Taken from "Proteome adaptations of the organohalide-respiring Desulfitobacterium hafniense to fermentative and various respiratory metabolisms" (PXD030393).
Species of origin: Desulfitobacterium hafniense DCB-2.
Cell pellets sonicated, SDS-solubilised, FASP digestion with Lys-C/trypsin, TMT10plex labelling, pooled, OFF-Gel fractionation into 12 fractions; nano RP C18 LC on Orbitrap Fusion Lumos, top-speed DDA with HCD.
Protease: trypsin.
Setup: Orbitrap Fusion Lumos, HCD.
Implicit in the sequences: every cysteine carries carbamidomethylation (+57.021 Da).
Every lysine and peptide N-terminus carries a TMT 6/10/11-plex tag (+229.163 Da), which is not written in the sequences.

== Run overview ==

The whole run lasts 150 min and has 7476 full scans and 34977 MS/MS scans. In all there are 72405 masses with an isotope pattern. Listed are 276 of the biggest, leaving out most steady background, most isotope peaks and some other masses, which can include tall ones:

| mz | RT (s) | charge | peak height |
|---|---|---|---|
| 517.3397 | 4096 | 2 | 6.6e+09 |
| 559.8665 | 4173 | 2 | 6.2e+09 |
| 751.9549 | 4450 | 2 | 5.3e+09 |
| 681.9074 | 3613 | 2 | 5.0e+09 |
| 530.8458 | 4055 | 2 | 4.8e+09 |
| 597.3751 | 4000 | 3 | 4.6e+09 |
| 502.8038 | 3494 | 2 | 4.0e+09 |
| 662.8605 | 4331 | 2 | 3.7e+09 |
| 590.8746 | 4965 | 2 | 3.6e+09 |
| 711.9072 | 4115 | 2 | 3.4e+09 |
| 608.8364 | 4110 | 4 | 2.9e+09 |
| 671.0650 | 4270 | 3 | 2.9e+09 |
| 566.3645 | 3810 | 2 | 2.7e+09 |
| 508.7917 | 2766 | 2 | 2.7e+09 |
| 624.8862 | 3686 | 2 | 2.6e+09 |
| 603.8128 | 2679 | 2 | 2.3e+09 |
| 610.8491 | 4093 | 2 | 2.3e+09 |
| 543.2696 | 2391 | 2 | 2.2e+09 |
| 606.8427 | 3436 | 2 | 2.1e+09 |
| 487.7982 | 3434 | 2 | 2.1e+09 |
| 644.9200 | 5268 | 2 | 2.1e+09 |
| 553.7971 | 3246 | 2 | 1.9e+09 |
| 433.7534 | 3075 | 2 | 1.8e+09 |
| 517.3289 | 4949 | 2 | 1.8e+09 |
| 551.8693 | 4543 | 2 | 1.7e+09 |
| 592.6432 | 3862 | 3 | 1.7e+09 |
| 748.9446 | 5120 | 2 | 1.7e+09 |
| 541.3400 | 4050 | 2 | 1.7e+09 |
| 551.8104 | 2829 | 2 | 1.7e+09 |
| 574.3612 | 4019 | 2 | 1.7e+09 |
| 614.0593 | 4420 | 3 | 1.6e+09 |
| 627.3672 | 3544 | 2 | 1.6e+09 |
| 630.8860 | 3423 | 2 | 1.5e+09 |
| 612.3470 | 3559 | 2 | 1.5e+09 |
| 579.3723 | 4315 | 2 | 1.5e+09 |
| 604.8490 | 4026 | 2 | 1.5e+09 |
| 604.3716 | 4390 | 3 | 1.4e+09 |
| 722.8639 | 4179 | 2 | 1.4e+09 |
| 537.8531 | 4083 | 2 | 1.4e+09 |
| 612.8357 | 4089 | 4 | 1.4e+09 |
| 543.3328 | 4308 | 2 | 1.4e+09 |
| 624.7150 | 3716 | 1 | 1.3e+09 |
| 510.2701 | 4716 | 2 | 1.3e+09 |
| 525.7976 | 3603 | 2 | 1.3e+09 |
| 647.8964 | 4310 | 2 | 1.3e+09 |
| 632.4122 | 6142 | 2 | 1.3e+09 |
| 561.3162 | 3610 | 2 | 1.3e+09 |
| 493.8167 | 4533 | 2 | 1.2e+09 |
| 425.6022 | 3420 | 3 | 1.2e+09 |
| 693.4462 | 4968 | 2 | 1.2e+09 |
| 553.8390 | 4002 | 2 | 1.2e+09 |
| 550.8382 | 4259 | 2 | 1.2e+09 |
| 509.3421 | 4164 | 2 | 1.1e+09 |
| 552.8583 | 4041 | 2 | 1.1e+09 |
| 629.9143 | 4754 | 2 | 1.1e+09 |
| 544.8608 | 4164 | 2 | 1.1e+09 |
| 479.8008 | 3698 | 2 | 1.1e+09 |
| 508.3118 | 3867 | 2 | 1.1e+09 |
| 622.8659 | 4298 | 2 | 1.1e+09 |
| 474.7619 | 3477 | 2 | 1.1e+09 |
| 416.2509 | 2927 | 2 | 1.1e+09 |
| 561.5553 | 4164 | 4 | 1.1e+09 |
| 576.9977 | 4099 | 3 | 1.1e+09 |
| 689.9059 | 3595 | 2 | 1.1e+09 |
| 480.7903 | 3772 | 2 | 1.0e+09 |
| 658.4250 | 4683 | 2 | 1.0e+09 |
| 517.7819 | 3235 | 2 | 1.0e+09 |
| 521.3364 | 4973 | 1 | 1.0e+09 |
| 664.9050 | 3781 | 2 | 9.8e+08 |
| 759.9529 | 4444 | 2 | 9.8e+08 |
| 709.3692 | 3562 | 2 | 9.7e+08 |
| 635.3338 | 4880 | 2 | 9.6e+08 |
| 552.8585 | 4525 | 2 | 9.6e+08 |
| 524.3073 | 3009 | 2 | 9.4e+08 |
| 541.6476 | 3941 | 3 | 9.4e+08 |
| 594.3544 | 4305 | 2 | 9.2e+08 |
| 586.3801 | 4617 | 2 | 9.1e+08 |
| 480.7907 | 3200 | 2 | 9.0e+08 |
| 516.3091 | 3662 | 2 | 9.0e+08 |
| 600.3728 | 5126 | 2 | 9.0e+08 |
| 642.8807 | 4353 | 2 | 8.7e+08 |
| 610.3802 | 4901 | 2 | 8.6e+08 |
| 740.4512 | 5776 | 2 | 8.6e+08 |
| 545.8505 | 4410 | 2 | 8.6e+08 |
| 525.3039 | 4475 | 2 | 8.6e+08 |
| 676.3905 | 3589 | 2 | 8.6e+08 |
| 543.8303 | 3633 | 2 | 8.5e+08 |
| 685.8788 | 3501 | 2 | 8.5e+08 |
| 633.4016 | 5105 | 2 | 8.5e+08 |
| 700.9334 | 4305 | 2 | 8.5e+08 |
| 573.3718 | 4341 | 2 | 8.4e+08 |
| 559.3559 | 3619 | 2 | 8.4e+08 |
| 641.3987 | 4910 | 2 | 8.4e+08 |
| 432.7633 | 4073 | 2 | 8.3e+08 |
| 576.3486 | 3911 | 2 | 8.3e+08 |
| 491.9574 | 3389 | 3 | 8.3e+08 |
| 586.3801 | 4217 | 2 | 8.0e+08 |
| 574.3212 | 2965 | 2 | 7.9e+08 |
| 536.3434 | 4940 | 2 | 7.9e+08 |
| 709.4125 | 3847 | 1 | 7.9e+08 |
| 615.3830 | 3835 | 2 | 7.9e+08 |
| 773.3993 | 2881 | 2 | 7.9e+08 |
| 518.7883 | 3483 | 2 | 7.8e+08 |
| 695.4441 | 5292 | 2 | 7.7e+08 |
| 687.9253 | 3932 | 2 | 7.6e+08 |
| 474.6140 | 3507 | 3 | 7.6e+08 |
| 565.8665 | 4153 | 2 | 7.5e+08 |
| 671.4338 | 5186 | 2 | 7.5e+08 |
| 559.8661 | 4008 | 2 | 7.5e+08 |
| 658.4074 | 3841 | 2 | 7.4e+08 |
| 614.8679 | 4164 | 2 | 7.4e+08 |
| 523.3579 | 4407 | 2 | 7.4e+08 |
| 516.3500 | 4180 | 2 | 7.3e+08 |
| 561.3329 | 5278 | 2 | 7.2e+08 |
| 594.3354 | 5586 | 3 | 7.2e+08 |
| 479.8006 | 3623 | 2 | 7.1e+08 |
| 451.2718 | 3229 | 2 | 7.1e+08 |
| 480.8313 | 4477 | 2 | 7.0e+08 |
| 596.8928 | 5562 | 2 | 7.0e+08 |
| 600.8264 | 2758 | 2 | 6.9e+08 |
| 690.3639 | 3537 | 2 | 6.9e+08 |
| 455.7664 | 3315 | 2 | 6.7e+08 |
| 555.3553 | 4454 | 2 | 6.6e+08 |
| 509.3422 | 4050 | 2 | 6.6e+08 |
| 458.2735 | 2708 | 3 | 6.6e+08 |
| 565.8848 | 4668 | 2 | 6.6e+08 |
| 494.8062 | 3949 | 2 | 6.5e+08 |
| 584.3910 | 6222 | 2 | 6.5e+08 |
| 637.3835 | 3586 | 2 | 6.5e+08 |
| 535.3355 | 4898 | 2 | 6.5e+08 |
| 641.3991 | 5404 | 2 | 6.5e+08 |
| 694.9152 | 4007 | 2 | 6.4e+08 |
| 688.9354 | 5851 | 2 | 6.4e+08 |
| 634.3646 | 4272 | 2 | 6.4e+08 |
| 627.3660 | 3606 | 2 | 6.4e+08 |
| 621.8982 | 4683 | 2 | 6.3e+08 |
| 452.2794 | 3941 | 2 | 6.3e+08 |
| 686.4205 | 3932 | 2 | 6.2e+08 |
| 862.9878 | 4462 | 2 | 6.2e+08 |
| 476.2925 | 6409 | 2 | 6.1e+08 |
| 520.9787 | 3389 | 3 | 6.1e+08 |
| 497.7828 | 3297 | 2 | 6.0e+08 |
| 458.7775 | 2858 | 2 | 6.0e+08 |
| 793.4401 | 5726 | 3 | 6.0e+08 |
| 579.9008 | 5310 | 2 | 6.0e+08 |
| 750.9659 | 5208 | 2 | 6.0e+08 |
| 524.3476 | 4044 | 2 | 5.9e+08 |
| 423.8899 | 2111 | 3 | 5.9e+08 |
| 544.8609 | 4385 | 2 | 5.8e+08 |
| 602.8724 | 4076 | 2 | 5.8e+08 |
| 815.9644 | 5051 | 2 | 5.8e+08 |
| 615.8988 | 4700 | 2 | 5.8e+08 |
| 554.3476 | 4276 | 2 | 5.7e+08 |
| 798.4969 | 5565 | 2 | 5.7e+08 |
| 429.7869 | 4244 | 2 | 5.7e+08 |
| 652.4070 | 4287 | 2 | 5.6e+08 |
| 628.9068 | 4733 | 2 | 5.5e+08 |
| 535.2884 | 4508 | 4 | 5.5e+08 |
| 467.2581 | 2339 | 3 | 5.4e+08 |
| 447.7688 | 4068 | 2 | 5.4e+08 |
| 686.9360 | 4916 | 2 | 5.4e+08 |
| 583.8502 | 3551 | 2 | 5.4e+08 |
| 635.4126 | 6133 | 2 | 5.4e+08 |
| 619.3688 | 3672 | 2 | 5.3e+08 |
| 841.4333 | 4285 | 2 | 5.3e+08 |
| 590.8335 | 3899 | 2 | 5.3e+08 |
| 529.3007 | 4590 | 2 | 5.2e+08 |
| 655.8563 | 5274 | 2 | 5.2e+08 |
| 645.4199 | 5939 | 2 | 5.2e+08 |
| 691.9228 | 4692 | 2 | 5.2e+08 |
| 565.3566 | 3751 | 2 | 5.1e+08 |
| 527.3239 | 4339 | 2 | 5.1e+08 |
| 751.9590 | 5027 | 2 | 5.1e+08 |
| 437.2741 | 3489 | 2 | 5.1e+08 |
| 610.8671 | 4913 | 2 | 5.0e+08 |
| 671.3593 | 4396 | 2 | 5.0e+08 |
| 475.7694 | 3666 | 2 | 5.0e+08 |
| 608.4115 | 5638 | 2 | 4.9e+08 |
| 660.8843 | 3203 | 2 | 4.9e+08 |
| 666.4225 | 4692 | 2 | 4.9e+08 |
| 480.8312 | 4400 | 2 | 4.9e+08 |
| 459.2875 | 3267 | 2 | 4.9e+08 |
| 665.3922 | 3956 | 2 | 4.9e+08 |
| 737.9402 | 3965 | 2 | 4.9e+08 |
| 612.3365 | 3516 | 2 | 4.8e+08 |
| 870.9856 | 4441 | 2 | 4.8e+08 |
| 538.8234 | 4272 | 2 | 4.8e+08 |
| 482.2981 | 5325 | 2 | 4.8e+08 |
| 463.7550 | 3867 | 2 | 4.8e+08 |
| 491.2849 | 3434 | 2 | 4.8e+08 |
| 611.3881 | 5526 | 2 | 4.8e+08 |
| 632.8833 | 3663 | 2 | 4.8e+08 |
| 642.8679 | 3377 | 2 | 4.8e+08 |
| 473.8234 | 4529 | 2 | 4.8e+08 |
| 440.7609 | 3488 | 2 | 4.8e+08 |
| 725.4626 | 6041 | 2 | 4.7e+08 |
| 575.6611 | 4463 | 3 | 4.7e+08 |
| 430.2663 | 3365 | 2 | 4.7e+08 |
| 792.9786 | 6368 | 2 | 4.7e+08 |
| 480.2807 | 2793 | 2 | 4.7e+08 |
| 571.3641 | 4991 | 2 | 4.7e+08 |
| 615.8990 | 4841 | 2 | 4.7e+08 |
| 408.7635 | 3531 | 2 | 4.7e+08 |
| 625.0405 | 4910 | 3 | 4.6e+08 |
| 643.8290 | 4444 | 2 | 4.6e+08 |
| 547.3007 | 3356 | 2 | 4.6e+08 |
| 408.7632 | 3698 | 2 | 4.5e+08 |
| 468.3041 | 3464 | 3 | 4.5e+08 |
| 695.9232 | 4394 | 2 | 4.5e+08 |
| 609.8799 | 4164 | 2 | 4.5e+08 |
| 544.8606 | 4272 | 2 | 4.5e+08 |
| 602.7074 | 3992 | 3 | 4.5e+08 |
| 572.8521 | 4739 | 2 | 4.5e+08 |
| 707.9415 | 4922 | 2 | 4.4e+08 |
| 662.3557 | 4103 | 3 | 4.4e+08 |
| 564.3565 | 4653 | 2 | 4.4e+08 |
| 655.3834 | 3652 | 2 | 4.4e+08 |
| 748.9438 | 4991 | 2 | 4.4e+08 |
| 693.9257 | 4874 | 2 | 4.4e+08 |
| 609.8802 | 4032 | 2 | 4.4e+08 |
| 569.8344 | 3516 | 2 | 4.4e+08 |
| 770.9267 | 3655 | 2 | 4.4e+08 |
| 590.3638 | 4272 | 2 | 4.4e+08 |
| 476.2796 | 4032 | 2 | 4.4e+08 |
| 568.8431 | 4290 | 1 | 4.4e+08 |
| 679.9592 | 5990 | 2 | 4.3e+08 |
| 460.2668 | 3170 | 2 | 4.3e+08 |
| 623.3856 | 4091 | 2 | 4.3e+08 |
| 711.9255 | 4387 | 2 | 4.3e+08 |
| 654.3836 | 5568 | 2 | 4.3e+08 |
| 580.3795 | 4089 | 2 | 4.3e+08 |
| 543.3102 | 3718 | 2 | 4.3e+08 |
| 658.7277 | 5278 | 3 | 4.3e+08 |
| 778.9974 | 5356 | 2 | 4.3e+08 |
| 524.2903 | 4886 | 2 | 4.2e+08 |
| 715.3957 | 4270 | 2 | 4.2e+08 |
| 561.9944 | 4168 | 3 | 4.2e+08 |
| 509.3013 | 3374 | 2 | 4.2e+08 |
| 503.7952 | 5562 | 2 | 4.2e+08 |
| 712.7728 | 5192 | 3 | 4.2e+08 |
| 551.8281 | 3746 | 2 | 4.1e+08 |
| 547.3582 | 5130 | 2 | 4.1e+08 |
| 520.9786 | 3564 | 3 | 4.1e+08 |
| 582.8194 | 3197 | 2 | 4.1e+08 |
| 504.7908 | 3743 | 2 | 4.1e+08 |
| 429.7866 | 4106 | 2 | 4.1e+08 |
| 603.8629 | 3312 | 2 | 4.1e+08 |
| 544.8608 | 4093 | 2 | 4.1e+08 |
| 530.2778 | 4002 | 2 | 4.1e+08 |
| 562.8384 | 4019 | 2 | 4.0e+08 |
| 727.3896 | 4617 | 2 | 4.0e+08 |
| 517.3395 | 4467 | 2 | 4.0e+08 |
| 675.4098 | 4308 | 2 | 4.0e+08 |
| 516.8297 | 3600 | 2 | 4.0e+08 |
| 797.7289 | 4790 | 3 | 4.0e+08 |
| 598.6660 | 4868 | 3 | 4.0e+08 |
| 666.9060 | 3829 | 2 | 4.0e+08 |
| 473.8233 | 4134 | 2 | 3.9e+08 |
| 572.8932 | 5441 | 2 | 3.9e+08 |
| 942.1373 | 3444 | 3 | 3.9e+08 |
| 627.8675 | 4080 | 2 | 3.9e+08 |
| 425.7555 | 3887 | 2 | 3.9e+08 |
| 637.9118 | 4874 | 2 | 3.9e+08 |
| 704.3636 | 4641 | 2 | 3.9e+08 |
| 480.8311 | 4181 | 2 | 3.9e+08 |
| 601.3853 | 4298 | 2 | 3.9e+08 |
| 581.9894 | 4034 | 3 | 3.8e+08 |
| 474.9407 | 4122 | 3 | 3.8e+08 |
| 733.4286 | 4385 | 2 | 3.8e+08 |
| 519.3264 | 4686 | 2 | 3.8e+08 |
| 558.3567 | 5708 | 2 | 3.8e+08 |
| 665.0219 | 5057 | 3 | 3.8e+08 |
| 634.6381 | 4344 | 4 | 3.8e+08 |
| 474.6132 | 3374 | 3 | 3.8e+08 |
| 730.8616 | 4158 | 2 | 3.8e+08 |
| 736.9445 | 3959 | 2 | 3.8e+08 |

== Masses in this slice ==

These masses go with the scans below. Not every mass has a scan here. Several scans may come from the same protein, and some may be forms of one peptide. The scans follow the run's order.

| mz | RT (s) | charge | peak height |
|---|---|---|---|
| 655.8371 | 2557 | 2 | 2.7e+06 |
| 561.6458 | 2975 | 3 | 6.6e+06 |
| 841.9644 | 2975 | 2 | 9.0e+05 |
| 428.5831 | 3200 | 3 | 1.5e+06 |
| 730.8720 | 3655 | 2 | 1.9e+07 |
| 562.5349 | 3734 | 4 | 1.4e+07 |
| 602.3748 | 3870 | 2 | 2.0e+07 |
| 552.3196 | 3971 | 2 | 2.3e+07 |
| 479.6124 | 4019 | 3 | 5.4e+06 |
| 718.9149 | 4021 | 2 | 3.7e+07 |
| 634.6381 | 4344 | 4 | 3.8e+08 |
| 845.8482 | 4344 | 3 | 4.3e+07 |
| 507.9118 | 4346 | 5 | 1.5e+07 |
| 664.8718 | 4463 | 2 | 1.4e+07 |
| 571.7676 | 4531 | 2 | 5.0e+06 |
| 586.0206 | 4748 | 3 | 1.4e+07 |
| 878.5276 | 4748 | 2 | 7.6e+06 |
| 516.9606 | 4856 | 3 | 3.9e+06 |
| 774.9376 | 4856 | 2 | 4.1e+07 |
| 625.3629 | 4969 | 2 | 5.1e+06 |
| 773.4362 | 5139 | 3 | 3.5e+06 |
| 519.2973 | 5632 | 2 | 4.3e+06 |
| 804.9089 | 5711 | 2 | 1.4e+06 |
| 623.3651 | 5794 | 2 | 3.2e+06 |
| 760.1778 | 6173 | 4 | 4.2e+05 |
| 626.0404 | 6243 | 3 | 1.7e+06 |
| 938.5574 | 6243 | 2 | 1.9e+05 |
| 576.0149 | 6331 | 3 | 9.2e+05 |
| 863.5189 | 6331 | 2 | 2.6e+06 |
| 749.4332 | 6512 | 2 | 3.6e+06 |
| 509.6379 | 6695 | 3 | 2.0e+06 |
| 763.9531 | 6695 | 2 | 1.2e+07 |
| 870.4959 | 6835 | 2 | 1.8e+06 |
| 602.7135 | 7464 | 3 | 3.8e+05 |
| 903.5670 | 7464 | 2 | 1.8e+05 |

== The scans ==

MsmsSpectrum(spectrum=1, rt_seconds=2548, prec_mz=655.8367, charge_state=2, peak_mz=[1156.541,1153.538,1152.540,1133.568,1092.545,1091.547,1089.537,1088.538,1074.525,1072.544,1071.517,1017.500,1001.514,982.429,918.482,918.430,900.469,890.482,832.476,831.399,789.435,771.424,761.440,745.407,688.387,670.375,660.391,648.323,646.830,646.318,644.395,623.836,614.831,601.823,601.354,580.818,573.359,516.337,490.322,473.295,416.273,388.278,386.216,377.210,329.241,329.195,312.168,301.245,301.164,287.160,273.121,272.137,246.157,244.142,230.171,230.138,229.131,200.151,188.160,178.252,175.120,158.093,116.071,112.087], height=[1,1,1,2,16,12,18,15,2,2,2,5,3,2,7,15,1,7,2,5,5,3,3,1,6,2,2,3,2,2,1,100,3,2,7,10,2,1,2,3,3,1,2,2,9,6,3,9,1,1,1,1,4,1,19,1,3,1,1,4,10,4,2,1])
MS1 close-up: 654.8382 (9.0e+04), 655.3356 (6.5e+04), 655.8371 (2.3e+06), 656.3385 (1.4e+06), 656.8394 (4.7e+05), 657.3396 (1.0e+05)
Possible sequences:
1. VSGQSTEM[+15.9949]AR (confidence 99%)
Protein: Uncharacterized protein (Dhaf_1557, B8FP82)
Fragment assignments:
112.087  imm. R-NH3
158.093  y1-NH3
175.120  y1
229.131  y2-NH3
230.171  whole tag
246.157  y2
273.121  int. SGQ
301.245  a1
329.195  y3-CH4SO
329.241  b1
388.278  a2
416.273  b2
473.295  b3
573.359  a4
601.354  b4
623.836  p-CH4SO++
646.318  y6-CH4SO
646.830  p-H2O++
660.391  a5
670.375  b5-H2O
688.387  b5
761.440  a6
771.424  b6-H2O
789.435  b6
831.399  y8-CH4SO
890.482  a7
900.469  b7-H2O
918.430  y9-CH4SO
918.482  b7
982.429  y9
1001.514  b8-CH4SO

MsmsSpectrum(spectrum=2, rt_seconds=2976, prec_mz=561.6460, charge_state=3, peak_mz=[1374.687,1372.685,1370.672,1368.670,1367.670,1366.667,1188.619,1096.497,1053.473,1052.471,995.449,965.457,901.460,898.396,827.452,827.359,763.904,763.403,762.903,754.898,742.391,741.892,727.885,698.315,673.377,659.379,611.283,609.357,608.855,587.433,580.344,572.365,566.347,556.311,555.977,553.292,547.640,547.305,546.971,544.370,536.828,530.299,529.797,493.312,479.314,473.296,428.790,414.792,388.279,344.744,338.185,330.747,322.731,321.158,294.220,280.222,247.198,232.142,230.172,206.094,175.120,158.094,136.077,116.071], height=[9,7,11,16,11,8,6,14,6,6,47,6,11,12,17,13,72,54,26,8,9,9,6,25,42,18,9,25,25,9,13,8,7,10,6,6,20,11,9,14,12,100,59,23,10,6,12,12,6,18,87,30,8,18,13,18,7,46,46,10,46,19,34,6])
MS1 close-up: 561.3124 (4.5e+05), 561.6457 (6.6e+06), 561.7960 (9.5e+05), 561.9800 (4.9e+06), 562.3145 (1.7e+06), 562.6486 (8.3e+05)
Possible sequences:
1. KTPAESSGEYR (confidence 99%)
Protein: Uncharacterized protein (Dhaf_1557, B8FP82)
Fragment assignments:
136.077  imm. Y
158.094  y1-NH3
175.120  y1
230.172  whole tag
294.220  b1++
321.158  y2-NH3
338.185  y2
344.744  b2++
428.790  b4++
493.312  b5++
536.828  b6++
580.344  b7++
587.433  b1
608.855  b8++
609.357  b8++ isotope
611.283  y5
673.377  b9++
698.315  y6
827.359  y7
898.396  y8
995.449  y9
1096.497  y10

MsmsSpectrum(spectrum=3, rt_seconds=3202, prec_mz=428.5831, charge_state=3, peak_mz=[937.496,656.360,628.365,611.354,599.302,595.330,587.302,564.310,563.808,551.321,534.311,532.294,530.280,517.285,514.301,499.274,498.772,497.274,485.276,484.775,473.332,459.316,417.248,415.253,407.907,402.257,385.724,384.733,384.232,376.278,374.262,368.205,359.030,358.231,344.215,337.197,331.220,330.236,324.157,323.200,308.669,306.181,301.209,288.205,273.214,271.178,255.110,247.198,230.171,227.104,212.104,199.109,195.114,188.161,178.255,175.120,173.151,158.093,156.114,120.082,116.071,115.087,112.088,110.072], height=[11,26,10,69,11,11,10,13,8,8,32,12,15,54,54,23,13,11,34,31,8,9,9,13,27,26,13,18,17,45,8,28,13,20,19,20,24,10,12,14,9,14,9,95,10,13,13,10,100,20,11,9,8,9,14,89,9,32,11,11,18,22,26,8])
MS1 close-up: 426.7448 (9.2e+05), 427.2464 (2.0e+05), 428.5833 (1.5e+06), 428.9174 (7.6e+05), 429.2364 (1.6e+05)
Possible sequences:
1. TADRPPELR (confidence 99%)
Protein: 2-succinyl-5-enolpyruvyl-6-hydroxy-3-cyclohexene-1-carboxylate synthase (menD, B8FTY8)
Fragment assignments:
112.088  imm. R-NH3
158.093  y1-NH3
175.120  y1
195.114  int. PP
199.109  int. PE-CO
227.104  int. PE
230.171  whole tag
271.178  y2-NH3
288.205  y2
306.181  y5++
324.157  int. PPE
331.220  b1
337.197  b4++
374.262  a2
384.232  y6++
385.724  b5++
402.257  b2
417.248  y3
497.274  y4-NH3
498.772  b7++
499.274  b3-H2O
514.301  y4
517.285  b3
611.354  y5
656.360  b4-NH3

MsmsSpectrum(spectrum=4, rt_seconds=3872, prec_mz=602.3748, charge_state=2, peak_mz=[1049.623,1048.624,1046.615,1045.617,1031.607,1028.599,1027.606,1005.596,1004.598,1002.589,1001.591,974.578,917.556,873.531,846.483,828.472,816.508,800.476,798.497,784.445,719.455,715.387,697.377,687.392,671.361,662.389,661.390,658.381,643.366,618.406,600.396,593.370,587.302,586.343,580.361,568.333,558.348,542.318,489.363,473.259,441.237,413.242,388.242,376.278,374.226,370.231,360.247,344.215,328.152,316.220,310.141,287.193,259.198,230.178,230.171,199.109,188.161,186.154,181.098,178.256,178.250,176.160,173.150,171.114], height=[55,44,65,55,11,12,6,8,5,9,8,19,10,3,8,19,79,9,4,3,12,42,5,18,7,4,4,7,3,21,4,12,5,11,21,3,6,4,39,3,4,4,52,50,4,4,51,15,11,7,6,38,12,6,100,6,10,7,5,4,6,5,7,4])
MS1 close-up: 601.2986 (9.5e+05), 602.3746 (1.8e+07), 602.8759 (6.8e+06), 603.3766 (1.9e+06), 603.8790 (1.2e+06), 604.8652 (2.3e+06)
Possible sequences:
1. GTPTELK (confidence 99%)
Protein: ABC transporter related (Dhaf_3238, B8G1K4)
Fragment assignments:
171.114  int. TP-CO
181.098  int. TP-H2O
199.109  int. TP
230.171  whole tag
259.198  a1
287.193  b1
310.141  int. PTE-H2O
328.152  int. PTE
360.247  a2
370.231  b2-H2O
376.278  y1
388.242  b2
441.237  int. PTEL
489.363  y2
558.348  a4
568.333  b4-H2O
586.343  b4
593.370  p-H2O++
600.396  y3-H2O
618.406  y3
687.392  a5
697.377  b5-H2O
715.387  b5
719.455  y4
798.497  y5-H2O
800.476  a6
816.508  y5
828.472  b6
917.556  y6

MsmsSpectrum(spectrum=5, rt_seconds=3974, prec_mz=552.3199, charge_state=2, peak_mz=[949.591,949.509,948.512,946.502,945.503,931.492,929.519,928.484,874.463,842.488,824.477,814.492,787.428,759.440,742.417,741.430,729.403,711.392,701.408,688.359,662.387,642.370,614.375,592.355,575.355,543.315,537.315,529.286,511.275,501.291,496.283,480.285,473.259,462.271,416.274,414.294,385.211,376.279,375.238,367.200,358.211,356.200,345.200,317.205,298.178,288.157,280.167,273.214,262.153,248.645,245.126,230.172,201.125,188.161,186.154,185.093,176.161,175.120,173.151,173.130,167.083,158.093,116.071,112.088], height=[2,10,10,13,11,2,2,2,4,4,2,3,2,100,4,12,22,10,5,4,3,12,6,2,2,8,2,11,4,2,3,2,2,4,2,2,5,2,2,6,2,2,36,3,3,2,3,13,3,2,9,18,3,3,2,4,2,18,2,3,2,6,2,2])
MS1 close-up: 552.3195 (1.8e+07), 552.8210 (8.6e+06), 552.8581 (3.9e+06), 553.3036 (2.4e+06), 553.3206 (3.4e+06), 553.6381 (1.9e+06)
Possible sequences:
1. DPSLSISR (confidence 99%)
Protein: 2-succinyl-5-enolpyruvyl-6-hydroxy-3-cyclohexene-1-carboxylate synthase (menD, B8FTY8)
Fragment assignments:
112.088  imm. R-NH3
158.093  y1-NH3
167.083  int. PS-H2O
173.130  int. SL-CO
175.120  y1
185.093  int. PS
201.125  int. SL
230.172  whole tag
245.126  y2-NH3
262.153  y2
280.167  int. PSL-H2O
288.157  int. SLS
298.178  int. PSL
317.205  a1
345.200  b1
358.211  y3-NH3
375.238  y3
385.211  int. PSLS
462.271  y4
501.291  a3
511.275  b3-H2O
529.286  b3
543.315  p-H2O++
575.355  y5
614.375  a4
642.370  b4
662.387  y6
701.408  a5
711.392  b5-H2O
729.403  b5
741.430  y7-H2O
742.417  y7-NH3
759.440  y7
814.492  a6
824.477  b6-H2O
842.488  b6
929.519  b7

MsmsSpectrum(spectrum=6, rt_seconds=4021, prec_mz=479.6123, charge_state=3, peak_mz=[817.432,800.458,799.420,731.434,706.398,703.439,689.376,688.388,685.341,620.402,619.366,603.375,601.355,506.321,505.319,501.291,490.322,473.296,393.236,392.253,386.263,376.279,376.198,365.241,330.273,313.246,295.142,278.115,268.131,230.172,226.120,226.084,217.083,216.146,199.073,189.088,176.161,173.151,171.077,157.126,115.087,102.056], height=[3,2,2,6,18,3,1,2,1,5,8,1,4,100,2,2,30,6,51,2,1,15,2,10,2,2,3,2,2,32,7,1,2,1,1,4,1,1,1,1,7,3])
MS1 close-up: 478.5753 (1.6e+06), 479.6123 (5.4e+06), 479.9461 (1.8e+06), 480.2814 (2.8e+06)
Possible sequences:
1. YLPQSENK (confidence 99%)
Protein: 2-succinyl-5-enolpyruvyl-6-hydroxy-3-cyclohexene-1-carboxylate synthase (menD, B8FTY8)
Fragment assignments:
102.056  imm. E
189.088  int. SE-CO
199.073  int. SE-H2O
217.083  int. SE
226.120  int. PQ
230.172  whole tag
365.241  a1
376.279  y1
393.236  b1
473.296  y2-NH3
490.322  y2
506.321  b2
601.355  y3-H2O
603.375  b3
619.366  y3
688.388  y4-H2O
689.376  y4-NH3
703.439  a4
706.398  y4
731.434  b4
800.458  b5-H2O
817.432  y5-NH3

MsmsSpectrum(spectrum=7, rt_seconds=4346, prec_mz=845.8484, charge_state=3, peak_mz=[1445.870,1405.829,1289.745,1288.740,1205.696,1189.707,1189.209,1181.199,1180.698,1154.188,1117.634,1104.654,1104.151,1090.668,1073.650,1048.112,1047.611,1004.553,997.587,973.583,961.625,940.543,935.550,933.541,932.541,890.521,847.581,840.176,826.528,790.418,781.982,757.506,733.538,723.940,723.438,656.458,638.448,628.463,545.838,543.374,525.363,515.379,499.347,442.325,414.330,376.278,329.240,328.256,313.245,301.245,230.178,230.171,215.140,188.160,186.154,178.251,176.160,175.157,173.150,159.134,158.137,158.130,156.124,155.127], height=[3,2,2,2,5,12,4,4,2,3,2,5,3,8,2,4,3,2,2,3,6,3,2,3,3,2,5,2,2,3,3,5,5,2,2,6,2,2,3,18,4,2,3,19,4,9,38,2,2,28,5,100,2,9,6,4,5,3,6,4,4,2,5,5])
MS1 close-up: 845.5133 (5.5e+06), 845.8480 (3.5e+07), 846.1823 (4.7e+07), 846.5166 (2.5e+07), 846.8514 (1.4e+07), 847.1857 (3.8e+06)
Possible sequences:
1. VITLTSEKDENNKK (confidence 99%)
Protein: 4Fe-4S ferredoxin iron-sulfur binding domain protein (Dhaf_3746, B8FRK2)
Fragment assignments:
215.140  int. IT
230.171  whole tag
301.245  a1
329.240  b1
376.278  y1
414.330  a2
442.325  b2
515.379  a3
525.363  b3-H2O
543.374  b3
545.838  y5++
628.463  a4
638.448  b4-H2O
656.458  b4
723.438  b9++
723.940  b9++ isotope
733.538  y2
757.506  b5
781.982  y7++
826.528  b6-H2O
840.176  p-NH3+++
847.581  y3
940.543  y10++
961.625  y4
973.583  b7
1047.611  y12++
1048.112  y12++ isotope
1073.650  y5-NH3
1090.668  y5
1104.151  y13++
1104.654  y13++ isotope
1205.696  y6
1445.870  b9

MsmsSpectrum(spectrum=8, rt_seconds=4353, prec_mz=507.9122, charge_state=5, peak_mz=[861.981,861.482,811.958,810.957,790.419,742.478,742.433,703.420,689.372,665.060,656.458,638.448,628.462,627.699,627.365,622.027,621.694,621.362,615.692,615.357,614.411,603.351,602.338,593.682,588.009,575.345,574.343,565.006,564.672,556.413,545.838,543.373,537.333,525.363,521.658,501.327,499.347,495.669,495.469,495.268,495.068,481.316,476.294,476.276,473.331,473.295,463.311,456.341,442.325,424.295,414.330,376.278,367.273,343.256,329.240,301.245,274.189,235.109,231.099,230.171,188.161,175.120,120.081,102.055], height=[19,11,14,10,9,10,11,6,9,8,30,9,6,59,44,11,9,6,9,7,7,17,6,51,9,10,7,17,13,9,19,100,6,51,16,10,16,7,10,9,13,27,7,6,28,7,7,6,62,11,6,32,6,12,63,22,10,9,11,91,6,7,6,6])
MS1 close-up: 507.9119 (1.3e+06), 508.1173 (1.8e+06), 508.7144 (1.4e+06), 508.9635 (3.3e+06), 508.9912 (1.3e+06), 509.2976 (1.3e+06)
The same neutral mass as scan 7, in a different charge state and at about the same time. The peaks in common include scan 7's b1, b2, b3, b4, y1 and y5++.
Possible sequences:
1. VITLTSEKDENNKK (confidence 99%)
Protein: 4Fe-4S ferredoxin iron-sulfur binding domain protein (Dhaf_3746, B8FRK2)
Fragment assignments:
102.055  imm. E
230.171  whole tag
301.245  a1
329.240  b1
367.273  y2++
376.278  y1
414.330  a2
424.295  y3++
442.325  b2
473.295  int. KD
481.316  y4++
521.658  y7+++
525.363  b3-H2O
543.373  b3
545.838  y5++
564.672  y8+++
565.006  y8+++ isotope
574.343  int. SEK
593.682  y9+++
602.338  int. EKD
603.351  y6++
627.365  y10+++
627.699  y10+++ isotope
628.462  a4
638.448  b4-H2O
656.458  b4
665.060  y11+++
689.372  int. SEKD

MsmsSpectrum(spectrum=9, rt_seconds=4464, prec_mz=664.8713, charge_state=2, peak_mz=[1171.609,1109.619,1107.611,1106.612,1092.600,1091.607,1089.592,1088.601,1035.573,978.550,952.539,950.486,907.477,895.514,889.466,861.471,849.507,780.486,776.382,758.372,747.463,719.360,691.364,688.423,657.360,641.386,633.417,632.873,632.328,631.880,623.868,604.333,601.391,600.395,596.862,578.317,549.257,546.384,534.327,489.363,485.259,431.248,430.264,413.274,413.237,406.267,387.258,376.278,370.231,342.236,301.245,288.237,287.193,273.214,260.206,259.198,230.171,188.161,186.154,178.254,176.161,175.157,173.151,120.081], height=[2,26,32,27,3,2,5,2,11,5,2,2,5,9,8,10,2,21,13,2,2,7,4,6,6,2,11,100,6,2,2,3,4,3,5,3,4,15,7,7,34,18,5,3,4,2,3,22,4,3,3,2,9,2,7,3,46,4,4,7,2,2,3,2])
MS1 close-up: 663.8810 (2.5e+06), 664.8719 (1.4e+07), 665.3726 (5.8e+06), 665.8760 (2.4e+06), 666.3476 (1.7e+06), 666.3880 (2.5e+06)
Possible sequences:
1. GM[+15.9949]DFSGLK (confidence 99%)
Protein: 2-succinyl-5-enolpyruvyl-6-hydroxy-3-cyclohexene-1-carboxylate synthase (menD, B8FTY8)
Fragment assignments:
120.081  imm. F
230.171  whole tag
259.198  a1
287.193  b1
370.231  b2-CH4SO
376.278  y1
485.259  b3-CH4SO
489.363  y2
546.384  y3
549.257  b3
632.328  b4-CH4SO
632.873  p-CH4SO++
633.417  y4
719.360  b5-CH4SO
776.382  b6-CH4SO
780.486  y5
889.466  b7-CH4SO
895.514  y6
978.550  y7-CH4SO

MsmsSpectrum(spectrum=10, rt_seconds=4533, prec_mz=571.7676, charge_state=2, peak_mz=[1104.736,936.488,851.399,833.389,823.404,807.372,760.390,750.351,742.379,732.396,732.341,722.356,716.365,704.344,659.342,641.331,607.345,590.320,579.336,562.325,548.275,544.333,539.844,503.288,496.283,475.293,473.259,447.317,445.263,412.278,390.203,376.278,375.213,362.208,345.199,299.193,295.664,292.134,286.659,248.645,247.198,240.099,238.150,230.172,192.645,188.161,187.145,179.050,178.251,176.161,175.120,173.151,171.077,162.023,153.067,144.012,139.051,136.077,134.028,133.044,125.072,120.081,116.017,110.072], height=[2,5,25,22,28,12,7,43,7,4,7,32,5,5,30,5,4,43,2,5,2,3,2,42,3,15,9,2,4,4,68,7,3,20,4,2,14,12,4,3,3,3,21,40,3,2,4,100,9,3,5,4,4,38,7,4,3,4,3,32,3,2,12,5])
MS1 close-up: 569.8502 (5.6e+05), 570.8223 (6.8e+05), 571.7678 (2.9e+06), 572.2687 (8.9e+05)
Possible sequences:
1. CISCTLC (confidence 99%)
Protein: 4Fe-4S ferredoxin iron-sulfur binding domain protein (Dhaf_3746, B8FRK2)
Fragment assignments:
133.044  imm. C(cam)
179.050  y1
230.172  whole tag
292.134  y2
362.208  a1
390.203  b1
475.293  a2
503.288  b2
562.325  a3
590.320  b3
722.356  a4
732.341  b4-H2O
750.351  b4
823.404  a5
833.389  b5-H2O
851.399  b5

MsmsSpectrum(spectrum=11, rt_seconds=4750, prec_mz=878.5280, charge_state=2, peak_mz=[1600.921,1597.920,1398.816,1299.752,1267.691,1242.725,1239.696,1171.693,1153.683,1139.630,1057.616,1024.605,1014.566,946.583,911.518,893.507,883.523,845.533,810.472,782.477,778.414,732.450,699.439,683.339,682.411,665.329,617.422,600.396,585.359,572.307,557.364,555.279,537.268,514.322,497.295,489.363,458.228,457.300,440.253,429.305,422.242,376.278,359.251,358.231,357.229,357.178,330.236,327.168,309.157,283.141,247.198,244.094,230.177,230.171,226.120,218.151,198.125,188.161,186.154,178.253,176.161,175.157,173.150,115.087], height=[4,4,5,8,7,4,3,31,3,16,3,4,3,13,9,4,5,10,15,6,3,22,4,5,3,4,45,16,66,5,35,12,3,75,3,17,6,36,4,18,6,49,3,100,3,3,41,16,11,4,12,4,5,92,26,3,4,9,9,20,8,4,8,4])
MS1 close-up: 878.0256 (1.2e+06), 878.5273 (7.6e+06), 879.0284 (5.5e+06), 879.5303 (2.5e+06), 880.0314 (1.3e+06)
Possible sequences:
1. QVGAPQTIDQIK (confidence 99%)
Protein: 2-succinyl-5-enolpyruvyl-6-hydroxy-3-cyclohexene-1-carboxylate synthase (menD, B8FTY8)
Fragment assignments:
198.125  int. PQ-CO
226.120  int. PQ
230.171  whole tag
244.094  int. DQ
309.157  int. PQT-H2O
327.168  int. PQT
330.236  a1
357.178  int. IDQ
358.231  b1
359.251  y1-NH3
376.278  y1
429.305  a2
440.253  int. PQTI
457.300  b2
458.228  int. QTID
489.363  y2
497.295  b3-NH3
514.322  b3
555.279  int. PQTID
557.364  a4
585.359  b4
600.396  y3-NH3
617.422  y3
682.411  b5
683.339  int. PQTIDQ
732.450  y4
782.477  a6
810.472  b6
845.533  y5
883.523  a7
893.507  b7-H2O
911.518  b7
946.583  y6
1024.605  b8
1057.616  y7-NH3
1139.630  b9
1153.683  y8-H2O
1171.693  y8
1239.696  a10
1242.725  y9
1267.691  b10
1299.752  y10
1398.816  y11

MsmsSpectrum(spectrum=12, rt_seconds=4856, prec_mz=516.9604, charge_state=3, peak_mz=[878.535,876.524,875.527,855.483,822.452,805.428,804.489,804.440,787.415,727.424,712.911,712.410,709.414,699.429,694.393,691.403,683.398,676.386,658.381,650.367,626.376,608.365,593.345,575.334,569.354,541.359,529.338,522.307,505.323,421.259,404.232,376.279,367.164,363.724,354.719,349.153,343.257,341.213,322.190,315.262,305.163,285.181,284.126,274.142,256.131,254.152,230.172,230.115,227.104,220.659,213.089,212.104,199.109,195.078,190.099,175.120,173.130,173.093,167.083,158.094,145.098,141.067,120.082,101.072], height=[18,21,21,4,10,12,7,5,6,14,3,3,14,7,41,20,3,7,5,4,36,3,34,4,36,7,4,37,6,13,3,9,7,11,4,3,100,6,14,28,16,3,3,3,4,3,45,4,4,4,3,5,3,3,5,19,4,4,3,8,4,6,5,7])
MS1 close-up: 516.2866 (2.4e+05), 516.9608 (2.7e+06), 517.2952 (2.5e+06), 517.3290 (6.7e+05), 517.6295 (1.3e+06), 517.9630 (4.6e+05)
Possible sequences:
1. IPEGTQTATVFR (confidence 99%)
Protein: Chaperone protein DnaJ (dnaJ, B8FUN3)
Fragment assignments:
101.072  imm. Q
120.082  imm. F
145.098  int. TA-CO
158.094  y1-NH3
173.093  int. TA
175.120  y1
199.109  int. PE-CO
212.104  int. TQ-H2O
227.104  int. PE
230.115  int. TQ
230.172  whole tag
256.131  int. TAT-H2O
274.142  int. TAT
284.126  int. PEG
305.163  y2-NH3
315.262  a1
322.190  y2
343.257  b1
404.232  y3-NH3
421.259  y3
522.307  y4
541.359  a3
569.354  b3
575.334  y5-H2O
593.345  y5
608.365  b4-H2O
626.376  b4
676.386  y6-H2O
694.393  y6
699.429  a5
709.414  b5-H2O
727.424  b5
804.440  y7-H2O
805.428  y7-NH3
822.452  y7
855.483  b6

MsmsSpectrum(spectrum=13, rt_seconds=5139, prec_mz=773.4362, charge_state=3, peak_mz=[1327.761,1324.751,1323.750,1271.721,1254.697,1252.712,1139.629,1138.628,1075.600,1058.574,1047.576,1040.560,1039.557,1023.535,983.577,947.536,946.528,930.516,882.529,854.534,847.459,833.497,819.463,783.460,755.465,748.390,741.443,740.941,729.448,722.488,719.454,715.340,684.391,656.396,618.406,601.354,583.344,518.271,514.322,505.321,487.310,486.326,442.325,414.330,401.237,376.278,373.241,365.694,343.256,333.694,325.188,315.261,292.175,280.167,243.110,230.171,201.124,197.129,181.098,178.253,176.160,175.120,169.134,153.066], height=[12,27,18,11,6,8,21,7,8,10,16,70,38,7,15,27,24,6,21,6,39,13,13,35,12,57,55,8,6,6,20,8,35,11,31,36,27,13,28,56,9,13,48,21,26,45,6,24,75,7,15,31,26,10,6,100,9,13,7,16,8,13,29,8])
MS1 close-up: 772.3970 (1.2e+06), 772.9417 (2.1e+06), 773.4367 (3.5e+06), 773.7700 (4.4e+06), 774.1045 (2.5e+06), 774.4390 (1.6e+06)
Possible sequences:
1. GNLSM[+15.9949]VVTPVQNNTIEK (confidence 99%)
Protein: Uncharacterized protein (Dhaf_1557, B8FP82)
Fragment assignments:
230.171  whole tag
325.188  int. PVQ
373.241  a2
376.278  y1
401.237  b2
486.326  a3
487.310  y2-H2O
505.321  y2
514.322  b3
583.344  b4-H2O
601.354  b4
618.406  y3
684.391  b5-CH4SO
719.454  y4
748.390  b5
783.460  b6-CH4SO
819.463  a6
833.497  y5
847.459  b6
882.529  b7-CH4SO
930.516  y6-NH3
946.528  b7
947.536  y6
983.577  b8-CH4SO
1047.576  b8
1058.574  y7-NH3
1075.600  y7
1254.697  y9-NH3
1271.721  y9

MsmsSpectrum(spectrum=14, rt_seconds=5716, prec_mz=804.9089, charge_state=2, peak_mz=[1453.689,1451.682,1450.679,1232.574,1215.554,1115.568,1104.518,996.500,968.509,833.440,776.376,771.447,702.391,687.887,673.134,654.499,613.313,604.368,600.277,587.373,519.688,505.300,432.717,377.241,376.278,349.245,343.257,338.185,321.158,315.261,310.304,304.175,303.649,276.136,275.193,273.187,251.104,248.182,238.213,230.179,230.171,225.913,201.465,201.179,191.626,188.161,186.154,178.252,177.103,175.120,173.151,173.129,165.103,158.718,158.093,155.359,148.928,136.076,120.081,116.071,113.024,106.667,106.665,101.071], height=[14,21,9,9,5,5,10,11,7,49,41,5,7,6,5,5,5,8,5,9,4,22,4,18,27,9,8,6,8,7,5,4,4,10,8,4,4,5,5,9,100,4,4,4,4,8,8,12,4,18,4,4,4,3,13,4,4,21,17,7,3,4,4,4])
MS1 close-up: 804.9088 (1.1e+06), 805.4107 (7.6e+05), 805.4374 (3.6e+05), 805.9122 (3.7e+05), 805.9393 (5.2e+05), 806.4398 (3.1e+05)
Possible sequences:
1. FQVNDYFQYR (confidence 99%)
Protein: 2-succinyl-5-enolpyruvyl-6-hydroxy-3-cyclohexene-1-carboxylate synthase (menD, B8FTY8)
Fragment assignments:
101.071  imm. Q
120.081  imm. F
136.076  imm. Y
158.093  y1-NH3
175.120  y1
230.171  whole tag
276.136  int. FQ
321.158  y2-NH3
338.185  y2
349.245  a1
377.241  b1
505.300  b2
604.368  b3
613.313  y4
776.376  y5
833.440  b5
968.509  a6
996.500  b6
1104.518  y8
1215.554  y9-NH3
1232.574  y9

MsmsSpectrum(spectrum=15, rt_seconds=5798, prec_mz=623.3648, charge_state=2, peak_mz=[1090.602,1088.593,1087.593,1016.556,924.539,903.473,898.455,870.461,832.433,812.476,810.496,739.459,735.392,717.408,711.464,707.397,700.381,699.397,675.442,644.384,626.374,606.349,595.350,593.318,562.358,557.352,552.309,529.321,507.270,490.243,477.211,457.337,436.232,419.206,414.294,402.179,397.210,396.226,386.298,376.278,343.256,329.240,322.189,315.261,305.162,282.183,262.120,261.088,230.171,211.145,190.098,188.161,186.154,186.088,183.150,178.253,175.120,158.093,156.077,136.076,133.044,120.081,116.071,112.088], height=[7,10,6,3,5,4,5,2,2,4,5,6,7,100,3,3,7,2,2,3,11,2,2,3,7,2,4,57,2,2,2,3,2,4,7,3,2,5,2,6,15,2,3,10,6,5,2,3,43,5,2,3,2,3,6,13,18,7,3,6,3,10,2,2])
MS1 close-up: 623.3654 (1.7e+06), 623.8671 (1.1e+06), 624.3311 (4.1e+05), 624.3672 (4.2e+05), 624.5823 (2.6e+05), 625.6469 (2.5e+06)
Possible sequences:
1. LADPLANFR (confidence 99%)
Protein: 2-succinyl-5-enolpyruvyl-6-hydroxy-3-cyclohexene-1-carboxylate synthase (menD, B8FTY8)
Fragment assignments:
112.088  imm. R-NH3
120.081  imm. F
158.093  y1-NH3
175.120  y1
183.150  int. PL-CO
186.088  int. AN
211.145  int. PL
230.171  whole tag
262.120  int. NF
282.183  int. PLA
305.162  y2-NH3
315.261  a1
322.189  y2
343.256  b1
386.298  a2
396.226  int. PLAN
397.210  int. ADPL
414.294  b2
419.206  y3-NH3
436.232  y3
490.243  y4-NH3
507.270  y4
529.321  b3
626.374  b4
700.381  y6-NH3
711.464  a5
717.408  y6
739.459  b5
810.496  b6
832.433  y7
903.473  y8
924.539  b7

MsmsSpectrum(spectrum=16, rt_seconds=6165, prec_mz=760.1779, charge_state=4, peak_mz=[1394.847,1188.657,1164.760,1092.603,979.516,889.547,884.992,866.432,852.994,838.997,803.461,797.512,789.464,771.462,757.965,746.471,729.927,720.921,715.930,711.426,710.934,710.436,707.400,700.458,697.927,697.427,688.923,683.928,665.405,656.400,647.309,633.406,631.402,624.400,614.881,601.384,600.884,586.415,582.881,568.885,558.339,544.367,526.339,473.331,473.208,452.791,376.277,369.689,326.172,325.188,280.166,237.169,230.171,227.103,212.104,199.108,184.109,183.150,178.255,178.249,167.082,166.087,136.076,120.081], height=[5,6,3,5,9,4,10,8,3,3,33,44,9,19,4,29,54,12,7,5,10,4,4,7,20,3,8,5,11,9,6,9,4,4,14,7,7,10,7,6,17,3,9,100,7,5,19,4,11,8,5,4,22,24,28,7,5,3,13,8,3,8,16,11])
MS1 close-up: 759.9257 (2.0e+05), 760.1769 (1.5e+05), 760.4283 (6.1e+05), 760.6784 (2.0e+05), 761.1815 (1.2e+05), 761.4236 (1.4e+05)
Possible sequences:
1. KM[+15.9949]LGPNITEFYPEVM[+15.9949]PNLPK (confidence 99%)
Protein: 4Fe-4S ferredoxin iron-sulfur binding domain protein (Dhaf_3746, B8FRK2)
Fragment assignments:
120.081  imm. F
136.076  imm. Y
184.109  int. PN-CO
199.108  int. PE-CO
212.104  int. PN
227.103  int. PE
230.171  whole tag
237.169  y2++
325.188  int. PNI
326.172  int. PEV
376.277  y1
452.791  b4++
473.208  int. PEVM[+15.9949]
473.331  y2
558.339  b6++
586.415  y3
614.881  b7++
656.400  b8-H2O++
665.405  b8++
700.458  y4
720.921  b9-H2O++
729.927  b9++
797.512  y5
803.461  b10++
884.992  b11++
1164.760  b7-CH4SO
1394.847  b9-CH4SO

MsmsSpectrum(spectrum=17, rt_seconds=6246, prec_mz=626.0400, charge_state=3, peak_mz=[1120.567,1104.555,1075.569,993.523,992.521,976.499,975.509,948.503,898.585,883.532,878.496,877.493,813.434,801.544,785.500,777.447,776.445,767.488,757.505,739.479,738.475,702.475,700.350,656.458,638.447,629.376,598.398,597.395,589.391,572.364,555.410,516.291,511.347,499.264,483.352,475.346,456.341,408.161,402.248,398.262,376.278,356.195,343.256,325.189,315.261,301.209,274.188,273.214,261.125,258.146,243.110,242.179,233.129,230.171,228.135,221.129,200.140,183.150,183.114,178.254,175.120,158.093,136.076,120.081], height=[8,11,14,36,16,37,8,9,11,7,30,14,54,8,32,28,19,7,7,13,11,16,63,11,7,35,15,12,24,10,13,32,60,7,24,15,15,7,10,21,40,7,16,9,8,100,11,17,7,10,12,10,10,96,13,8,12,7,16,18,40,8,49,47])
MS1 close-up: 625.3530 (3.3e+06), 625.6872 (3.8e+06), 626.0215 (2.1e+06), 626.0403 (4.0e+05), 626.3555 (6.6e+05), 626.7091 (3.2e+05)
Possible sequences:
1. GGPSGDLYVVLNVK (confidence 99%)
Protein: Chaperone protein DnaJ (dnaJ, B8FUN3)
Fragment assignments:
136.076  imm. Y
230.171  whole tag
376.278  y1
475.346  y2
572.364  y3-NH3
589.391  y3
700.350  b6
702.475  y4
801.544  y5
813.434  b7
948.503  a8
976.499  b8
1075.569  b9

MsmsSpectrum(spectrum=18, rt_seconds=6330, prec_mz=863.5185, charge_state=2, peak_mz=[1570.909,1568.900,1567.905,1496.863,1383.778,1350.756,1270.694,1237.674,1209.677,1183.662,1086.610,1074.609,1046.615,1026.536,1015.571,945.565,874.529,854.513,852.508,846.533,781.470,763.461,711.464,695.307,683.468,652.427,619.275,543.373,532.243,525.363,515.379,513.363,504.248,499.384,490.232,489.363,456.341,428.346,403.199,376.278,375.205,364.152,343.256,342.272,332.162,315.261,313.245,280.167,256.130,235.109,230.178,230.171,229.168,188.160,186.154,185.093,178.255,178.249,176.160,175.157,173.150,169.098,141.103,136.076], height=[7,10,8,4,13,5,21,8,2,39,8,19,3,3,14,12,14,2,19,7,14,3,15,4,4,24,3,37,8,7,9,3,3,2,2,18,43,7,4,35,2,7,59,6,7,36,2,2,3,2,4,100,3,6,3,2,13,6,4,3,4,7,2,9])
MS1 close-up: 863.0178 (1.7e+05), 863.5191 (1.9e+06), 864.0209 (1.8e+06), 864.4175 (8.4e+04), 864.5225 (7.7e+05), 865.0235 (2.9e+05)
Possible sequences:
1. ILSPAYAEYLK (confidence 99%)
Protein: Transcriptional regulator, MerR family (Dhaf_2524, B8FUD7)
Fragment assignments:
136.076  imm. Y
141.103  int. PA-CO
169.098  int. PA
185.093  int. SP
230.171  whole tag
235.109  int. AY
256.130  int. SPA
315.261  a1
332.162  int. PAY
343.256  b1
364.152  int. YAE
376.278  y1
403.199  int. PAYA
428.346  a2
456.341  b2
489.363  y2
515.379  a3
525.363  b3-H2O
532.243  int. PAYAE
543.373  b3
652.427  y3
683.468  a5
695.307  int. PAYAEY
711.464  b5
763.461  y4-H2O
781.470  y4
846.533  a6
852.508  y5
854.513  p-H2O++
874.529  b6
945.565  b7
1015.571  y6
1046.615  a8
1074.609  b8
1086.610  y7
1183.662  y8
1209.677  a9
1237.674  b9
1270.694  y9
1350.756  b10
1383.778  y10

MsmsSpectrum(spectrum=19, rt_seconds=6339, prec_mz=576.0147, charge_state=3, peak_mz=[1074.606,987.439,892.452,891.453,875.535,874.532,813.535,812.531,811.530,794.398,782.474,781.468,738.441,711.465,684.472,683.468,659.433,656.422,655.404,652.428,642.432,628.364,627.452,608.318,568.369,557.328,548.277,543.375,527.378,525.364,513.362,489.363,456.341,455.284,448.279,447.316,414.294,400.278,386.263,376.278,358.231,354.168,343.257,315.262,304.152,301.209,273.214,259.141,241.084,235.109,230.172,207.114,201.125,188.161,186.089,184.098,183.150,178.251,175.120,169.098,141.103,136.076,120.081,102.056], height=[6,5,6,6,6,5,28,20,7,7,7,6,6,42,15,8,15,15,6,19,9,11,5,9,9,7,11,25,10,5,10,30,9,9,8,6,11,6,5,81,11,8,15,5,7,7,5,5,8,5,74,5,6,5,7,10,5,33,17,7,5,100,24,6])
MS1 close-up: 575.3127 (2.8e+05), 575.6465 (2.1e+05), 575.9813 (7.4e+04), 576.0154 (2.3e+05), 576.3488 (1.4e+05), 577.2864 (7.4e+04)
The same neutral mass as scan 18, in a different charge state and at about the same time. Recurring here: that scan's b3, b5, b6, b8, y1, y2, y3 and y4.
Possible sequences:
1. ILSPAYAEYLK (confidence 99%)
Protein: Transcriptional regulator, MerR family (Dhaf_2524, B8FUD7)
Fragment assignments:
102.056  imm. E
136.076  imm. Y
230.172  whole tag
315.262  a1
343.257  b1
376.278  y1
456.341  b2
489.363  y2
525.364  b3-H2O
543.375  b3
652.428  y3
683.468  a5
711.465  b5
781.468  y4
874.532  b6
875.535  b6 isotope
1074.606  b8

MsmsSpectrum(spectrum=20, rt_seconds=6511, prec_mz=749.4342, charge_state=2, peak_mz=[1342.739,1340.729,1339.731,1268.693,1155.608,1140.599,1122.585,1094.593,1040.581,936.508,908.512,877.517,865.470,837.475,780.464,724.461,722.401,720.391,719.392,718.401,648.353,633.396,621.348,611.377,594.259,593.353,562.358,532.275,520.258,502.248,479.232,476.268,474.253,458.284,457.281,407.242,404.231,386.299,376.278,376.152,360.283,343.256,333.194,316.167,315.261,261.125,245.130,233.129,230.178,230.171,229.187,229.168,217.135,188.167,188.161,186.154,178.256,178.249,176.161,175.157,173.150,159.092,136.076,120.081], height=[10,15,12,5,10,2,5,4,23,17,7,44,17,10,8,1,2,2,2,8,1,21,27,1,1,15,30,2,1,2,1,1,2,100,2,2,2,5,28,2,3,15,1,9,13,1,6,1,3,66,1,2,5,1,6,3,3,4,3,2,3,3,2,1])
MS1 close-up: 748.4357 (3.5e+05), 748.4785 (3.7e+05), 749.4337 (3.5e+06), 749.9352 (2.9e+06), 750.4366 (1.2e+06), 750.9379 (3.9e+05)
Possible sequences:
1. LDYPFAWK (confidence 99%)
Protein: 2-succinyl-5-enolpyruvyl-6-hydroxy-3-cyclohexene-1-carboxylate synthase (menD, B8FTY8)
Fragment assignments:
120.081  imm. F
136.076  imm. Y
159.092  imm. W
217.135  int. PF-CO
230.171  whole tag
233.129  int. YP-CO
245.130  int. PF
261.125  int. YP
315.261  a1
316.167  int. PFA
343.256  b1
376.152  int. DYP
376.278  y1
458.284  b2
479.232  int. YPFA
502.248  int. PFAW
562.358  y2
593.353  a3
621.348  b3
633.396  y3
718.401  b4
780.464  y4
837.475  a5
865.470  b5
877.517  y5
908.512  a6
936.508  b6
1040.581  y6
1094.593  a7
1122.585  b7
1155.608  y7

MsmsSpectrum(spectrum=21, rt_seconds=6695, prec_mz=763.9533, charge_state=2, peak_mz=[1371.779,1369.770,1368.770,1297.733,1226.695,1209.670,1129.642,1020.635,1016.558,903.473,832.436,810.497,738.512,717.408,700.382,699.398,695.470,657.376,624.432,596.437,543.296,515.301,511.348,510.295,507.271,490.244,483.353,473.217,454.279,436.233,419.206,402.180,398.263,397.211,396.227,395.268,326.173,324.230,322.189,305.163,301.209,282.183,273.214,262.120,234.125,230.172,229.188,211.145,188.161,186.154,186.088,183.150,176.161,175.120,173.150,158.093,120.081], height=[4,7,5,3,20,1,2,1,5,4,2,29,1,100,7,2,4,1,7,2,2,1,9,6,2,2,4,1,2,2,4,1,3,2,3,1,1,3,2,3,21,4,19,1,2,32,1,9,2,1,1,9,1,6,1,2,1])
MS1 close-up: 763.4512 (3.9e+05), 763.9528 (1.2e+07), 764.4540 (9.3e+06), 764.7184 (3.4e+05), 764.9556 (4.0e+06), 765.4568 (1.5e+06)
Compared with scan 15, this peptide measures about 281.18 Da heavier. Shared peaks include that scan's y1, y2, y3, y4, y6, y7 and y8. Shifted by that mass: scan 15's b1 to 624.432 (b4 here), b2 to 695.470 (b5 here), b3 to 810.497 (b6 here), b5 to 1020.635 (b8 here).
Possible sequences:
1. APLLADPLANFR (confidence 99%)
Protein: 2-succinyl-5-enolpyruvyl-6-hydroxy-3-cyclohexene-1-carboxylate synthase (menD, B8FTY8)
Fragment assignments:
120.081  imm. F
158.093  y1-NH3
175.120  y1
183.150  int. PL-CO
186.088  int. AN
211.145  int. PL
230.172  whole tag
234.125  int. NF-CO
262.120  int. NF
273.214  a1
282.183  int. PLA
301.209  b1
305.163  y2-NH3
322.189  y2
324.230  int. PLL
326.173  int. DPL
395.268  int. PLLA
396.227  int. PLAN
397.211  int. LADP
398.263  b2
419.206  y3-NH3
436.233  y3
483.353  a3
490.244  y4-NH3
507.271  y4
510.295  int. PLLAD
511.348  b3
543.296  int. PLANF
596.437  a4
624.432  b4
695.470  b5
700.382  y6-NH3
717.408  y6
810.497  b6
832.436  y7
903.473  y8
1016.558  y9
1020.635  b8
1129.642  y10
1209.670  y11-NH3
1226.695  y11

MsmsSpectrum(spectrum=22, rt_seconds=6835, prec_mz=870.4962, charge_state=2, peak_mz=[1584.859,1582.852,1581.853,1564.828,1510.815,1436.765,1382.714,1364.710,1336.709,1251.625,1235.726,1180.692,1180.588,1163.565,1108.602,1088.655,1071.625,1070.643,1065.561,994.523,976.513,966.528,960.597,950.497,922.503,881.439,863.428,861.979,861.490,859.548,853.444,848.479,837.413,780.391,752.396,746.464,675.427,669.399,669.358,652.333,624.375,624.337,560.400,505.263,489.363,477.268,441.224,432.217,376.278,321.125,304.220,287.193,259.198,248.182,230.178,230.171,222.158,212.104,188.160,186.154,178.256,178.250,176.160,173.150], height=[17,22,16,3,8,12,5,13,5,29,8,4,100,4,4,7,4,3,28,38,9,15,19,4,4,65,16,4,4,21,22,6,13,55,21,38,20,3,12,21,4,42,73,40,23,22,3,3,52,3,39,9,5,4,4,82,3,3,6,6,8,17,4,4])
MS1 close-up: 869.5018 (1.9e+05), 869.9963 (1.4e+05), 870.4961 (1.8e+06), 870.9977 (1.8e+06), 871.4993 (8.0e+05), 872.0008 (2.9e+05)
Possible sequences: unidentified

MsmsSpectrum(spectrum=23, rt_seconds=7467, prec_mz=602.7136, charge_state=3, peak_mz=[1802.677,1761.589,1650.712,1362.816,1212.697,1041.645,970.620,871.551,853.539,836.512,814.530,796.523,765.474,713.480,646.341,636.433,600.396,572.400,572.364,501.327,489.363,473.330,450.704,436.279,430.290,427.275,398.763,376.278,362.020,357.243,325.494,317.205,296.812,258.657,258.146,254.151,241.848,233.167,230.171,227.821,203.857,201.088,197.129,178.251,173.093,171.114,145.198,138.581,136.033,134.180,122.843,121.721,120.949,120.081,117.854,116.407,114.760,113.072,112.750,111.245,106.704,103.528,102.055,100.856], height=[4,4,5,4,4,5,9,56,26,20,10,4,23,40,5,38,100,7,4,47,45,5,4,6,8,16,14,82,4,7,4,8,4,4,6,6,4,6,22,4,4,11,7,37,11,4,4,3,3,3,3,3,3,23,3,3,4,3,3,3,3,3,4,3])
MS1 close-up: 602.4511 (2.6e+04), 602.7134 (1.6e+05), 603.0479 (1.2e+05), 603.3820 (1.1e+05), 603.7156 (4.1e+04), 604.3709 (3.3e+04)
Possible sequences:
1. SIAVLTGVAEFLK (confidence 99%)
Protein: ABC transporter related (Dhaf_3238, B8G1K4)
Fragment assignments:
102.055  imm. E
120.081  imm. F
171.114  int. AV
173.093  int. AE-CO
201.088  int. AE
230.171  whole tag
258.146  int. TGV
317.205  b1
376.278  y1
430.290  b2
473.330  a3
489.363  y2
501.327  b3
572.400  a4
600.396  b4
636.433  y3
713.480  b5
765.474  y4
796.523  b6-H2O
814.530  b6
836.512  y5
853.539  b7-H2O
871.551  b7
970.620  b8

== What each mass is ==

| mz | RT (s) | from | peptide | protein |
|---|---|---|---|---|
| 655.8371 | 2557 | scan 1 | VSGQSTEM[+15.9949]AR | Uncharacterized protein (B8FP82) |
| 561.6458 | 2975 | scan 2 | KTPAESSGEYR | Uncharacterized protein (B8FP82) |
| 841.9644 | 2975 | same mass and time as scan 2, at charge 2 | KTPAESSGEYR | Uncharacterized protein (B8FP82) |
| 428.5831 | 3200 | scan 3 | TADRPPELR | menD |
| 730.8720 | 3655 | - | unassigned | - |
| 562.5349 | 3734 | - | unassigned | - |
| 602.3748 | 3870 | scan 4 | GTPTELK | ABC transporter related (B8G1K4) |
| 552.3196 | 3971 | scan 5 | DPSLSISR | menD |
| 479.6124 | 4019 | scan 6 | YLPQSENK | menD |
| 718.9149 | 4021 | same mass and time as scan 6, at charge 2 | YLPQSENK | menD |
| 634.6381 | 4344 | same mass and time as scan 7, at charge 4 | VITLTSEKDENNKK | 4Fe-4S ferredoxin iron-sulfur binding domain protein (B8FRK2) |
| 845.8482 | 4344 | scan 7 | VITLTSEKDENNKK | 4Fe-4S ferredoxin iron-sulfur binding domain protein (B8FRK2) |
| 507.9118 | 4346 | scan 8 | VITLTSEKDENNKK | 4Fe-4S ferredoxin iron-sulfur binding domain protein (B8FRK2) |
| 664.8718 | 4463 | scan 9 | GM[+15.9949]DFSGLK | menD |
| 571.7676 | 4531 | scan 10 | CISCTLC | 4Fe-4S ferredoxin iron-sulfur binding domain protein (B8FRK2) |
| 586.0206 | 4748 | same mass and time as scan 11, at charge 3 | QVGAPQTIDQIK | menD |
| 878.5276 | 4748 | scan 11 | QVGAPQTIDQIK | menD |
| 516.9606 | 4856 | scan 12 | IPEGTQTATVFR | dnaJ |
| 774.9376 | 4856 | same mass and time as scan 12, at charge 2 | IPEGTQTATVFR | dnaJ |
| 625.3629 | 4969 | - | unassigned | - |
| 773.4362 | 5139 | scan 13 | GNLSM[+15.9949]VVTPVQNNTIEK | Uncharacterized protein (B8FP82) |
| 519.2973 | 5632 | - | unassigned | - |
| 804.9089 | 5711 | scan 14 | FQVNDYFQYR | menD |
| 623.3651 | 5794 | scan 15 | LADPLANFR | menD |
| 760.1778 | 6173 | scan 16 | KM[+15.9949]LGPNITEFYPEVM[+15.9949]PNLPK | 4Fe-4S ferredoxin iron-sulfur binding domain protein (B8FRK2) |
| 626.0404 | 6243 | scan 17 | GGPSGDLYVVLNVK | dnaJ |
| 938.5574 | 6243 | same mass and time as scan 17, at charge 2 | GGPSGDLYVVLNVK | dnaJ |
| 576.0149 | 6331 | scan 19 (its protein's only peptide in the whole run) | ILSPAYAEYLK | Transcriptional regulator, MerR family (B8FUD7) (rests on one peptide) |
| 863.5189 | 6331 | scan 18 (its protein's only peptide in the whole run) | ILSPAYAEYLK | Transcriptional regulator, MerR family (B8FUD7) (rests on one peptide) |
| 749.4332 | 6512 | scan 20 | LDYPFAWK | menD |
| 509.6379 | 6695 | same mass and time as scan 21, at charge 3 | APLLADPLANFR | menD |
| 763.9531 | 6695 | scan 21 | APLLADPLANFR | menD |
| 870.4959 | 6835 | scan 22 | unassigned | - |
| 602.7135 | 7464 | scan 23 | SIAVLTGVAEFLK | ABC transporter related (B8G1K4) |
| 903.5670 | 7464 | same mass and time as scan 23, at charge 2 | SIAVLTGVAEFLK | ABC transporter related (B8G1K4) |

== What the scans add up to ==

- Scans 1, 2 and 13: 3 peptides of Uncharacterized protein (Dhaf_1557, B8FP82). These scans cover residues 105-114, 176-186 and 189-205 of its 303 residues.
- Scans 3, 5, 6, 9, 11, 14, 15, 20 and 21: 9 peptides of 2-succinyl-5-enolpyruvyl-6-hydroxy-3-cyclohexene-1-carboxylate synthase (menD, B8FTY8). These scans cover residues 97-117, 185-192, 235-246, 300-317, 473-480 and 491-498 of its 550 residues.
- Scans 4 and 23: 2 peptides of ABC transporter related (Dhaf_3238, B8G1K4). These scans cover residues 118-130 and 217-223 of its 304 residues.
- Scans 7, 8, 10 and 16: 3 peptides of 4Fe-4S ferredoxin iron-sulfur binding domain protein (Dhaf_3746, B8FRK2). These scans cover residues 16-35, 48-54 and 62-75 of its 135 residues.
- Scans 12 and 17: 2 peptides of Chaperone protein DnaJ (dnaJ, B8FUN3). These scans cover residues 242-255 and 297-308 of its 377 residues.